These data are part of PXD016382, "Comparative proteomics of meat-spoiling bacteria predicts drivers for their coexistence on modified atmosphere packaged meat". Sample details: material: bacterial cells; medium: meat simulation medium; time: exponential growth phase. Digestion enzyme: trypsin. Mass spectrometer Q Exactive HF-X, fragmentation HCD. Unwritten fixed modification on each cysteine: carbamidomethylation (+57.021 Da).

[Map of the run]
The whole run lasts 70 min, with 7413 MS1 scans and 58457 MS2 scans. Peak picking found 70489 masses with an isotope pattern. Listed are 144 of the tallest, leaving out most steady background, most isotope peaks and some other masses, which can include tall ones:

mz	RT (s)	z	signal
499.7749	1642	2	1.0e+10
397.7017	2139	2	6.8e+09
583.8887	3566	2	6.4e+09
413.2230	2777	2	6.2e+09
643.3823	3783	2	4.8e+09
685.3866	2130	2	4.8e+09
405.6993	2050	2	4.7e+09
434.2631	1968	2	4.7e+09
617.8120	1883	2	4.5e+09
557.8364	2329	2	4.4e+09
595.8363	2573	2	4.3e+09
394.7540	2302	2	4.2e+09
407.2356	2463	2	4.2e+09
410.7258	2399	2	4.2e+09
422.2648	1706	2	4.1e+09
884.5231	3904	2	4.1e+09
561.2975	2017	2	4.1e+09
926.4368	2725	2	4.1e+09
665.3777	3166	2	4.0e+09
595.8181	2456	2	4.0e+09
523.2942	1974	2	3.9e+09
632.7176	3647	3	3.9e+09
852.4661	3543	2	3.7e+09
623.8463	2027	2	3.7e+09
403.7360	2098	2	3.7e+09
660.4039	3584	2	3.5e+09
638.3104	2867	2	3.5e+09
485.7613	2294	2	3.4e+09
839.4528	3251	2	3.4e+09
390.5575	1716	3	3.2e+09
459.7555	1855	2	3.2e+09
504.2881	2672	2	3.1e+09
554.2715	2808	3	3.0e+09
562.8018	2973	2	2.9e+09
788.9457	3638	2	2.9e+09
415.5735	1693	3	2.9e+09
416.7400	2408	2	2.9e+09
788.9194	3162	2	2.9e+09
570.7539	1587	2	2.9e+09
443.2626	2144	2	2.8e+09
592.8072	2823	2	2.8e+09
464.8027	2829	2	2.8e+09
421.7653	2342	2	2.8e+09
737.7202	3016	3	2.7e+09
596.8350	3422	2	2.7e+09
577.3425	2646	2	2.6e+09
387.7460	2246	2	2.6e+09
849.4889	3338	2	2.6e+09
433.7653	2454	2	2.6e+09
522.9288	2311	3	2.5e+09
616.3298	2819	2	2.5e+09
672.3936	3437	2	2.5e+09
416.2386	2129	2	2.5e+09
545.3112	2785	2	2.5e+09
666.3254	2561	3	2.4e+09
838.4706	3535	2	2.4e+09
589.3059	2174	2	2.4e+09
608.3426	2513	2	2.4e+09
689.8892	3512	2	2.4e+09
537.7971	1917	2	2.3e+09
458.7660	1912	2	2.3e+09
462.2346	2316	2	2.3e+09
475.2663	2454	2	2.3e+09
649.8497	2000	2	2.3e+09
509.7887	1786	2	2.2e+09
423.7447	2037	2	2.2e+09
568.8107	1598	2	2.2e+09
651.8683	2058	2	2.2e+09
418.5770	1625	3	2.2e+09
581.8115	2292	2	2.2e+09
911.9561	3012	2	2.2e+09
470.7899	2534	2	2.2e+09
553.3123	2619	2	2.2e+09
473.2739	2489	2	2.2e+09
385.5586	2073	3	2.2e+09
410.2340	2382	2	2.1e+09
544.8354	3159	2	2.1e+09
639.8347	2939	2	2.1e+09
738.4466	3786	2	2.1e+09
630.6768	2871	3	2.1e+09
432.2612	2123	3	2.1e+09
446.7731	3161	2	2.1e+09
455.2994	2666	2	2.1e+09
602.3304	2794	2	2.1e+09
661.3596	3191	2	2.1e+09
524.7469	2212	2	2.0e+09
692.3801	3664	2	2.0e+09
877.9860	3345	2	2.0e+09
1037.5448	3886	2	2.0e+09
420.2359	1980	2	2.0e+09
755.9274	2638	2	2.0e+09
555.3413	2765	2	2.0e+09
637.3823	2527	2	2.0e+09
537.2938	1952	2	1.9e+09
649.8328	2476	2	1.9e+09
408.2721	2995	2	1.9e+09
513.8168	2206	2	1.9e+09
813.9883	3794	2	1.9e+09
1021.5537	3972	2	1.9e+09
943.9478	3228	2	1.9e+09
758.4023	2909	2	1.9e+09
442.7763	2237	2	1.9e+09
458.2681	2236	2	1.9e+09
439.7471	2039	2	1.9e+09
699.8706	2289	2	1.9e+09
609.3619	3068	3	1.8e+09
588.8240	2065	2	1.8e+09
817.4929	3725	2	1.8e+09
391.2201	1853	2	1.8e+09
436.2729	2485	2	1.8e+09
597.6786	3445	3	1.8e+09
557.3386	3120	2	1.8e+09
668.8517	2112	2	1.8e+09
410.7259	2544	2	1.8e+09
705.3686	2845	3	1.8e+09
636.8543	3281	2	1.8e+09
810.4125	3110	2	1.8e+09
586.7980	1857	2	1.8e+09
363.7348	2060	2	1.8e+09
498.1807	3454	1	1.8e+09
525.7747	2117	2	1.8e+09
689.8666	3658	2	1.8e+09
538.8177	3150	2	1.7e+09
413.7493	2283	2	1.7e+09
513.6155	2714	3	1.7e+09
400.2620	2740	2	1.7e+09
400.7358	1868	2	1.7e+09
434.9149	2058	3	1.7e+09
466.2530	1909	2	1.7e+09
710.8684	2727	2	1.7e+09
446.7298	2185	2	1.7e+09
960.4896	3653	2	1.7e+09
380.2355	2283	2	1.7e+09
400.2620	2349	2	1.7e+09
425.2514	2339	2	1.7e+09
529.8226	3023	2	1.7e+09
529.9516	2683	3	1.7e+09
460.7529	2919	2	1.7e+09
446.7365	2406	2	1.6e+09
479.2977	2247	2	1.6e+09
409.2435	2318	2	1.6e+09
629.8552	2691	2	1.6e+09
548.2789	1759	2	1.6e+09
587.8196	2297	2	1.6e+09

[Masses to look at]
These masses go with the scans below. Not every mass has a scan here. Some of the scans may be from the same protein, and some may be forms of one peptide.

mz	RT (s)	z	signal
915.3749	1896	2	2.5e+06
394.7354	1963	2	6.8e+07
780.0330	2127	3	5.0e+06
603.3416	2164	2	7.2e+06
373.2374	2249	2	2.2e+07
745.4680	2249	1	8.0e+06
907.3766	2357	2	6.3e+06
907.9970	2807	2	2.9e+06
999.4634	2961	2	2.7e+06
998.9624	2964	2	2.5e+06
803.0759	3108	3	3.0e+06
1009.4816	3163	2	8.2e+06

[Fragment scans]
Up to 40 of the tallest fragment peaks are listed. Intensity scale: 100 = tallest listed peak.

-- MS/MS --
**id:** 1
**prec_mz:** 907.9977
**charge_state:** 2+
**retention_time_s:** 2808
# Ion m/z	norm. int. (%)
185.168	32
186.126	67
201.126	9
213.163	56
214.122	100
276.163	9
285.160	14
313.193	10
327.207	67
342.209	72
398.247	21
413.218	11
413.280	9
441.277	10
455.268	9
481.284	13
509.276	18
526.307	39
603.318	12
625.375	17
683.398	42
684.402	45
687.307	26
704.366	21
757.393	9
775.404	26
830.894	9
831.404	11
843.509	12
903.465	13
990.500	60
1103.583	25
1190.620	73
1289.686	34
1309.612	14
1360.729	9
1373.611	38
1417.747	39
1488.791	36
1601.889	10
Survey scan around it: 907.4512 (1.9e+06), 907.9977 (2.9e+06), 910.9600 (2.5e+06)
Matched peaks:
m/z 214.122: b2
m/z 1190.620: y11
m/z 327.207: b3
m/z 186.126: a2
m/z 990.500: y9
m/z 213.163: int. VI
m/z 1417.747: y14
m/z 526.307: b6
m/z 1488.791: y15
m/z 1289.686: y12
m/z 185.168: int. VI-CO
m/z 775.404: y7
m/z 1103.583: y10
m/z 704.366: y6
m/z 398.247: b4
m/z 509.276: b6-NH3
m/z 625.375: b7
m/z 903.465: y8
m/z 603.318: y5
m/z 313.193: int. IAGA
m/z 1360.729: y13
m/z 757.393: y7-H2O
m/z 201.126: int. SI
m/z 276.163: y2
m/z 455.268: b5
Interpretation: NVIAGAVSISQATNNVEK [0.99]

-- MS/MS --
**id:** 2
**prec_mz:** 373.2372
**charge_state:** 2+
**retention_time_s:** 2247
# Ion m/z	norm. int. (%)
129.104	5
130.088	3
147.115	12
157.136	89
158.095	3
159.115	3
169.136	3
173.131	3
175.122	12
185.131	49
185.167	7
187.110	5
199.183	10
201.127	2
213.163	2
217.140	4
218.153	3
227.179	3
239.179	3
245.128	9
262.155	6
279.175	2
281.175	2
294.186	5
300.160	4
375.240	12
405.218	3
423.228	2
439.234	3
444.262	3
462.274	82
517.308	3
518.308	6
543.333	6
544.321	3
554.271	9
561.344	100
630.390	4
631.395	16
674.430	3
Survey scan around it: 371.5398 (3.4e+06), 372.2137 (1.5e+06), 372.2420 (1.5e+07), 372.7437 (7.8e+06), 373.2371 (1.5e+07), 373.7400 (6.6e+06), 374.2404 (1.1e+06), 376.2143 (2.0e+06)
Matched peaks:
m/z 561.344: y5
m/z 157.136: a2
m/z 462.274: y4
m/z 185.131: b2
m/z 375.240: y3
m/z 175.122: y1
m/z 245.128: y2-NH3
m/z 185.167: int. LV-CO
m/z 543.333: y5-H2O
m/z 262.155: y2
m/z 187.110: int. VS
m/z 544.321: y5-NH3
m/z 159.115: int. VS-CO
m/z 158.095: y1-NH3
m/z 444.262: y4-H2O
m/z 173.131: int. SI-CO
m/z 674.430: y6
m/z 201.127: int. SI
m/z 213.163: int. LV
m/z 281.175: y5++
Interpretation: ALVSISR [0.99]

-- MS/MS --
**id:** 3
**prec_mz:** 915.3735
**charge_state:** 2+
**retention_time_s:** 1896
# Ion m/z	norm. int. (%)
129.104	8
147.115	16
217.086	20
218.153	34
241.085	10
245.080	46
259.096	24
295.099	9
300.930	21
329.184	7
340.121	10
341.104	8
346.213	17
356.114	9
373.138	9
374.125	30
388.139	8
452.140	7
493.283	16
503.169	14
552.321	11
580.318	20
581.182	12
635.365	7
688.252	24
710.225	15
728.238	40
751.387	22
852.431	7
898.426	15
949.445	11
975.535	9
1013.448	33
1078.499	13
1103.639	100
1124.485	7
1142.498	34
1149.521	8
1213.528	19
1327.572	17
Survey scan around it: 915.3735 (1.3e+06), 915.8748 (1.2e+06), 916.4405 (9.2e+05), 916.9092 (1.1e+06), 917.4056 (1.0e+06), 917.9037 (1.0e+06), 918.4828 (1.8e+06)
Matched peaks:
m/z 245.080: b2
m/z 218.153: y2
m/z 1142.498: y10
m/z 1013.448: y9
m/z 374.125: b3
m/z 259.096: int. EE
m/z 688.252: b6
m/z 751.387: y7
m/z 217.086: a2
m/z 580.318: y5
m/z 1213.528: y11
m/z 346.213: y3
m/z 1327.572: y12
m/z 147.115: y1
m/z 493.283: y4
m/z 898.426: y8
m/z 503.169: b4
m/z 1078.499: y10-CH4SO
m/z 949.445: y9-CH4SO
m/z 241.085: int. EE-H2O
m/z 373.138: int. EEN
m/z 356.114: b3-H2O
m/z 129.104: y1-H2O
m/z 388.139: int. EEE
m/z 329.184: y3-NH3
m/z 1124.485: y10-H2O
Interpretation: DEEENAEDM[+15.9949]GNSFQAK [0.99]

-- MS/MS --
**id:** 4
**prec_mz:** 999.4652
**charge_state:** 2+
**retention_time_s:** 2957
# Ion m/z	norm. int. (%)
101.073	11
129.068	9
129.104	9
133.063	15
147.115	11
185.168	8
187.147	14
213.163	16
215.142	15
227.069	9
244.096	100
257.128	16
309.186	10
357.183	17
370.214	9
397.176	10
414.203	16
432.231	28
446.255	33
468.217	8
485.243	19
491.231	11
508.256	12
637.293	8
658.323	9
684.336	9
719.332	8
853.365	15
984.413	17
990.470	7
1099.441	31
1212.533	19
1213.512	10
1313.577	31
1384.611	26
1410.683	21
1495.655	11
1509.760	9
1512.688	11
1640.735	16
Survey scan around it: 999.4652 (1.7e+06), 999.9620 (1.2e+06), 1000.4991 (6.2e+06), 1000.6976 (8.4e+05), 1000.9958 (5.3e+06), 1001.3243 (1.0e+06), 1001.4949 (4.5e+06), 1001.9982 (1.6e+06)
Matched peaks:
m/z 244.096: b2
m/z 1099.441: y9
m/z 1313.577: y11
m/z 1384.611: y12
m/z 1212.533: y10
m/z 485.243: b5
m/z 357.183: b3
m/z 984.413: y8
m/z 257.128: int. GAQ
m/z 414.203: b4
m/z 1640.735: y15
m/z 853.365: y7
m/z 215.142: int. TI
m/z 187.147: int. TI-CO
m/z 508.256: y4
m/z 147.115: y1
m/z 101.073: immonium Q
m/z 1512.688: y13
m/z 491.231: y4-NH3
m/z 1495.655: y13-NH3
m/z 397.176: b4-NH3
m/z 370.214: int. QLGA
m/z 129.068: int. GA
m/z 227.069: b2-NH3
m/z 684.336: b7
m/z 129.104: y1-H2O
m/z 637.293: y5
m/z 468.217: b5-NH3
Interpretation: DQLGAQATIDMSEETMEK with an M+1 precursor [0.99]

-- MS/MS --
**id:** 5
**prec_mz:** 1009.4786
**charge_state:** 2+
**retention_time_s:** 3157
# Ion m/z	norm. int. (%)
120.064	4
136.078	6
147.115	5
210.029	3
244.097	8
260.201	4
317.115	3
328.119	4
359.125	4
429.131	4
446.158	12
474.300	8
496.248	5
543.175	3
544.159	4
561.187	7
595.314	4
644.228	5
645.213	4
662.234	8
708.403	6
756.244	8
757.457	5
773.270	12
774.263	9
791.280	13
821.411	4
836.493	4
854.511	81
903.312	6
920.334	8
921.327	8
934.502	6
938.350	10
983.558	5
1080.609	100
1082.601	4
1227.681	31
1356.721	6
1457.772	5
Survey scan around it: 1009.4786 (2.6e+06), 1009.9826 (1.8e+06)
Matched peaks:
m/z 1080.609: y10
m/z 854.511: y8
m/z 1227.681: y11
m/z 791.280: b7
m/z 446.158: b4
m/z 773.270: b7-H2O
m/z 938.350: b8
m/z 244.097: int. NE
m/z 662.234: b6
m/z 474.300: y4
m/z 921.327: b8-NH3
m/z 920.334: b8-H2O
m/z 561.187: b5
m/z 1356.721: y12
m/z 496.248: int. PPSVD
m/z 147.115: y1
m/z 757.457: y7
m/z 644.228: b6-H2O
m/z 983.558: y9
m/z 1457.772: y13
m/z 645.213: b6-NH3
m/z 260.201: y2
m/z 359.125: int. NED
m/z 544.159: b5-NH3
m/z 836.493: y8-H2O
m/z 595.314: int. PPSVDV
m/z 429.131: b4-NH3
m/z 317.115: b3
m/z 543.175: b5-H2O
Interpretation: DSNEDTEFPEPPSVDVIK [0.99]

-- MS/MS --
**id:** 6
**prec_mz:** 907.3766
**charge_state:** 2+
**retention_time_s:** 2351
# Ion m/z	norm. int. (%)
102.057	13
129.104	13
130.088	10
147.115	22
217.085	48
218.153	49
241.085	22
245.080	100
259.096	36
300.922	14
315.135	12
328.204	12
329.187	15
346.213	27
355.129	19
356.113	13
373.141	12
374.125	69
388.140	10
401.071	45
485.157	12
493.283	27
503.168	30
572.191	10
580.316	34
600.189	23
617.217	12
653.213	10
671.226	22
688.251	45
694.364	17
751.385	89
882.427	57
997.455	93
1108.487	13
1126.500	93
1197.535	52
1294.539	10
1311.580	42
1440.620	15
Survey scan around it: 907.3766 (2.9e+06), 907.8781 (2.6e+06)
Relative to scan 3, this peptide measures about 15.99 Da lighter. Shared peaks include that scan's b4, b6, y1, y2, y3, y4, y5 and y7. Moved by the same mass: that scan's y8 to 882.427, y9 to 997.455, y10 to 1126.500, y11 to 1197.535, y12 to 1311.580.
Matched peaks:
m/z 245.080: b2
m/z 1126.500: y10
m/z 997.455: y9
m/z 751.385: y7
m/z 374.125: b3
m/z 882.427: y8
m/z 1197.535: y11
m/z 218.153: y2
m/z 217.085: a2
m/z 688.251: b6
m/z 1311.580: y12
m/z 259.096: int. EE
m/z 580.316: y5
m/z 503.168: b4
m/z 346.213: y3
m/z 493.283: y4
m/z 600.189: b5-NH3
m/z 241.085: int. EE-H2O
m/z 671.226: b6-NH3
m/z 147.115: y1
m/z 355.129: int. EEN-H2O
m/z 694.364: y6
m/z 1440.620: y13
m/z 329.187: y3-NH3
m/z 1108.487: y10-H2O
m/z 356.113: b3-H2O
m/z 102.057: immonium E
m/z 129.104: y1-H2O
m/z 373.141: int. EEN
m/z 328.204: y3-H2O
m/z 485.157: b4-H2O
m/z 315.135: int. ENA
m/z 617.217: b5
m/z 130.088: y1-NH3
m/z 388.140: int. EEE
Interpretation: DEEENAEDMGNSFQAK [0.99]

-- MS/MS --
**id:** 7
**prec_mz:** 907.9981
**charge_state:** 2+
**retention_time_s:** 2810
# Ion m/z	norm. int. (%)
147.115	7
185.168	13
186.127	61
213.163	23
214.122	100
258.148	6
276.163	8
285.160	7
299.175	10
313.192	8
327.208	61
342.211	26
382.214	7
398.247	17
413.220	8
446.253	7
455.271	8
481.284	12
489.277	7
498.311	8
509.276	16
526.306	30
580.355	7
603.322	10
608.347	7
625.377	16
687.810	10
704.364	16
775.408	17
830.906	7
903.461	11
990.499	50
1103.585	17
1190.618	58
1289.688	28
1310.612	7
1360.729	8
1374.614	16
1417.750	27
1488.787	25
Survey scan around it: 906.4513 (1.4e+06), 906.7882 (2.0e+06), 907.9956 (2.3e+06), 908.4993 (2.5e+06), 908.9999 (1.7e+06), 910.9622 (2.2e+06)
The same precursor as scan 1 and at about the same time. The peaks in common include that scan's y8, y9, y10, y11, y12, y13, y14 and y15.
Matched peaks:
m/z 214.122: b2
m/z 186.127: a2
m/z 327.208: b3
m/z 1190.618: y11
m/z 990.499: y9
m/z 526.306: b6
m/z 1289.688: y12
m/z 1417.750: y14
m/z 1488.787: y15
m/z 213.163: int. VI
m/z 398.247: b4
m/z 775.408: y7
m/z 1103.585: y10
m/z 704.364: y6
m/z 509.276: b6-NH3
m/z 625.377: b7
m/z 185.168: int. VI-CO
m/z 903.461: y8
m/z 299.175: int. AGAV
m/z 603.322: y5
m/z 1360.729: y13
m/z 313.192: int. IAGA
m/z 498.311: a6
m/z 455.271: b5
m/z 276.163: y2
m/z 608.347: b7-NH3
m/z 147.115: y1
m/z 489.277: y4
m/z 258.148: y2-H2O
Interpretation: NVIAGAVSISQATNNVEK [0.99]

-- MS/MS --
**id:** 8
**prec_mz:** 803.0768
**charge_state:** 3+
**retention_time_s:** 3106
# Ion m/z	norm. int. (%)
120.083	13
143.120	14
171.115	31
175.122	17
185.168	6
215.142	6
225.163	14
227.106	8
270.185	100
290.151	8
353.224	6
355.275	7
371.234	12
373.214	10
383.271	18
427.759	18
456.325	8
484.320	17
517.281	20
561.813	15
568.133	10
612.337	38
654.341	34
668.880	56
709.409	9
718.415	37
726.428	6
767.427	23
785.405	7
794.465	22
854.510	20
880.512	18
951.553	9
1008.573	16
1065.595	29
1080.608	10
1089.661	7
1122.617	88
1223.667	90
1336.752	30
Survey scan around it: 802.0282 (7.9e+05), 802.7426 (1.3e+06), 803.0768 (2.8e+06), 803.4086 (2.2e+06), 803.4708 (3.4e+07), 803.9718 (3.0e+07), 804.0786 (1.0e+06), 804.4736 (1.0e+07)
Matched peaks:
m/z 854.510: y8
m/z 427.759: y8++
m/z 120.083: immonium F
m/z 1080.608: y10
Interpretation: LFKDSNEDTEFPEPPSVDVIK with an M+1 precursor [0.35]; none of these [0.65]

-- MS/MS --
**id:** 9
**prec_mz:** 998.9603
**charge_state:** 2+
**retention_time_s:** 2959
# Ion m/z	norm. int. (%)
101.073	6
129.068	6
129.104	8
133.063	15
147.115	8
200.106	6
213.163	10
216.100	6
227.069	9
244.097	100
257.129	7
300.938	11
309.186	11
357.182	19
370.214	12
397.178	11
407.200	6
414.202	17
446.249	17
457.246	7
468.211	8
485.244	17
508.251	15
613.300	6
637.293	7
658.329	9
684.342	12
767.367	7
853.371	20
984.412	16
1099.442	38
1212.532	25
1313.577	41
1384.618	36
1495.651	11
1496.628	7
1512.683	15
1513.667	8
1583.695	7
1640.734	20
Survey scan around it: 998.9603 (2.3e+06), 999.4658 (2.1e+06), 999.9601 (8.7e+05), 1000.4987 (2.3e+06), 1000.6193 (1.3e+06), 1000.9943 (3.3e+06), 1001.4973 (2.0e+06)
Matched peaks:
m/z 244.097: b2
m/z 1313.577: y11
m/z 1099.442: y9
m/z 1384.618: y12
m/z 1212.532: y10
m/z 1640.734: y15
m/z 853.371: y7
m/z 357.182: b3
m/z 485.244: b5
m/z 414.202: b4
m/z 984.412: y8
m/z 508.251: y4
m/z 1512.683: y13
m/z 684.342: b7
m/z 370.214: int. QLGA
m/z 1495.651: y13-NH3
m/z 397.178: b4-NH3
m/z 227.069: b2-NH3
m/z 129.104: y1-H2O
m/z 468.211: b5-NH3
m/z 147.115: y1
m/z 257.129: int. GAQ
m/z 457.246: a5
m/z 1583.695: y14
m/z 637.293: y5
m/z 767.367: b8-H2O
m/z 407.200: y3
m/z 200.106: int. AQ
m/z 129.068: int. GA
m/z 101.073: immonium Q
m/z 216.100: a2
m/z 613.300: b6
Interpretation: DQLGAQATIDMSEETMEK [0.99]

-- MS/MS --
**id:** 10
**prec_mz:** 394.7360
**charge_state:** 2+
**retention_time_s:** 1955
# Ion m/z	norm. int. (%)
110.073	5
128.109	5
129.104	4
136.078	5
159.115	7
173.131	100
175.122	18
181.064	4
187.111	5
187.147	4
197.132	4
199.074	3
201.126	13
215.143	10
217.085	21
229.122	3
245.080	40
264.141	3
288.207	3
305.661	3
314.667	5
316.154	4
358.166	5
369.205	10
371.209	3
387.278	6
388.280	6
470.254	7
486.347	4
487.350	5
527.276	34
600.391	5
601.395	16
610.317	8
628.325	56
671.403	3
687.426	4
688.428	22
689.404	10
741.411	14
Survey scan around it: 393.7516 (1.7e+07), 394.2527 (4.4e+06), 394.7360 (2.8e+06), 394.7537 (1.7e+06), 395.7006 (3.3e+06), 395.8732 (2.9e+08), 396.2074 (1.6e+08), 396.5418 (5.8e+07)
Matched peaks:
m/z 129.104: a2
Interpretation: VGALDSVK [0.60]; none of these [0.40]

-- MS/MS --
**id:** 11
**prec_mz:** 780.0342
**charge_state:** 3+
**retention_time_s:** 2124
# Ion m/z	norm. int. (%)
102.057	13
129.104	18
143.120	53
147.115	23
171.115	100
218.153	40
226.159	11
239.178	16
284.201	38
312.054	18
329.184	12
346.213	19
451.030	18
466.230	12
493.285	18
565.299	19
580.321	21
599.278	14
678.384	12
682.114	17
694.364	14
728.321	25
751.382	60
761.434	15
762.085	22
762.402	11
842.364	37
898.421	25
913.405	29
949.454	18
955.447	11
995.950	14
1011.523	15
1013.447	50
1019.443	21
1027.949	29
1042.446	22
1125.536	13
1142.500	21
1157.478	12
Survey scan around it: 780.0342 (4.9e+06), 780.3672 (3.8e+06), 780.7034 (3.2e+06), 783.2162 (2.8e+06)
Compared with scan 3, the neutral mass is about 508.35 Da heavier. Shared peaks include scan 3's y2, y3, y4, y5, y7, y8, y9 and y10. Shifted by that mass: that scan's b4 to 1011.523 (b9 here).
Matched peaks:
m/z 171.115: b2
m/z 751.382: y7
m/z 143.120: a2
m/z 1013.447: y9
m/z 218.153: y2
m/z 284.201: b3
m/z 1027.949: y18++
m/z 728.321: int. PKDEEE
m/z 898.421: y8
m/z 147.115: y1
m/z 580.321: y5
m/z 1142.500: y10
m/z 1019.443: y18-NH3++
m/z 346.213: y3
m/z 949.454: y9-CH4SO
m/z 129.104: y1-H2O
m/z 493.285: y4
m/z 1011.523: b9
m/z 599.278: int. PKDEE
m/z 694.364: y6
m/z 995.950: y18-CH4SO++
m/z 102.057: immonium E
m/z 329.184: y3-NH3
m/z 226.159: int. PK
Interpretation: AVIPKDEEENAEDM[+15.9949]GNSFQAK [0.99]

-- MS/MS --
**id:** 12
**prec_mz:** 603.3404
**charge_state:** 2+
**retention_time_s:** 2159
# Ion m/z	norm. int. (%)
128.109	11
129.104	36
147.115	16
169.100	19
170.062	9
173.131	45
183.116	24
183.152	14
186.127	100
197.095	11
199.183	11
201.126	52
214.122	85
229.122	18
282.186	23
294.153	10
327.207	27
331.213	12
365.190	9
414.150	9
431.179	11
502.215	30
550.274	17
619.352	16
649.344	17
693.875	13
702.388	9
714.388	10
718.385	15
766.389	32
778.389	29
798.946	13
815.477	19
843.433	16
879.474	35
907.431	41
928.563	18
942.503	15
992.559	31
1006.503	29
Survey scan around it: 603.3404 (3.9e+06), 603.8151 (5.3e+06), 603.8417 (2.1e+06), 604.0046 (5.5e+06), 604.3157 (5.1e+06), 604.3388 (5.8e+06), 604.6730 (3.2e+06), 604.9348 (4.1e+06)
Matched peaks:
m/z 186.127: a2
m/z 214.122: b2
m/z 201.126: y2-NH3
m/z 129.104: y1-H2O
m/z 879.474: y8
m/z 766.389: y7
m/z 992.559: y9
m/z 327.207: b3
m/z 815.477: y8-CH4SO
m/z 928.563: y9-CH4SO
m/z 619.352: y6
m/z 147.115: y1
m/z 197.095: b2-NH3
m/z 702.388: y7-CH4SO
Interpretation: NVIIM[+15.9949]SSQVAK [0.99]
Another precursor seems to contribute: VTVEEVNAAM[+15.9949]K, charge 2, m/z 603.82; its peaks: y2 294.153, y3 365.190, y5 550.274, y6 649.344, y7 778.389, y8 907.431, y9 1006.503

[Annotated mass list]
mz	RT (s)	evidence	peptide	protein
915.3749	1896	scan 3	DEEENAEDM[+15.9949]GNSFQAK	ABC transporter permease (A0A1D2LMK8)
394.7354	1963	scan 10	VGALDSVK (uncertain)	ABC transporter permease (A0A1D2LMK8), if the peptide is right
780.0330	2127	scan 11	AVIPKDEEENAEDM[+15.9949]GNSFQAK	ABC transporter permease (A0A1D2LMK8)
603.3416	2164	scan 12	NVIIM[+15.9949]SSQVAK	ABC transporter permease (A0A1D2LMK8)
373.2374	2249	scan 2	ALVSISR	ABC transporter permease (A0A1D2LMK8)
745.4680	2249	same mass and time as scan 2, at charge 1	ALVSISR	ABC transporter permease (A0A1D2LMK8)
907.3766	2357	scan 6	DEEENAEDMGNSFQAK	ABC transporter permease (A0A1D2LMK8)
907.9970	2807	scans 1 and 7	NVIAGAVSISQATNNVEK	ABC transporter permease (A0A1D2LMK8)
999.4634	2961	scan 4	DQLGAQATIDMSEETMEK with an M+1 precursor	ABC transporter permease (A0A1D2LMK8)
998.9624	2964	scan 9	DQLGAQATIDMSEETMEK	ABC transporter permease (A0A1D2LMK8)
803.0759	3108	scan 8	LFKDSNEDTEFPEPPSVDVIK with an M+1 precursor (only a guess)	ABC transporter permease (A0A1D2LMK8), if the peptide is right
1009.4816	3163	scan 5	DSNEDTEFPEPPSVDVIK	ABC transporter permease (A0A1D2LMK8)

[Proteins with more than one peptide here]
- Scans 1, 2, 3, 4, 5, 6, 7, 9, 11 and 12: 7 peptides of ABC transporter permease (BTBSAS_50134, A0A1D2LMK8). These scans cover residues 7-13, 30-47, 51-68, 72-89, 115-135 and 168-178 of its 499 residues. Scans 8 and 10 may belong here too.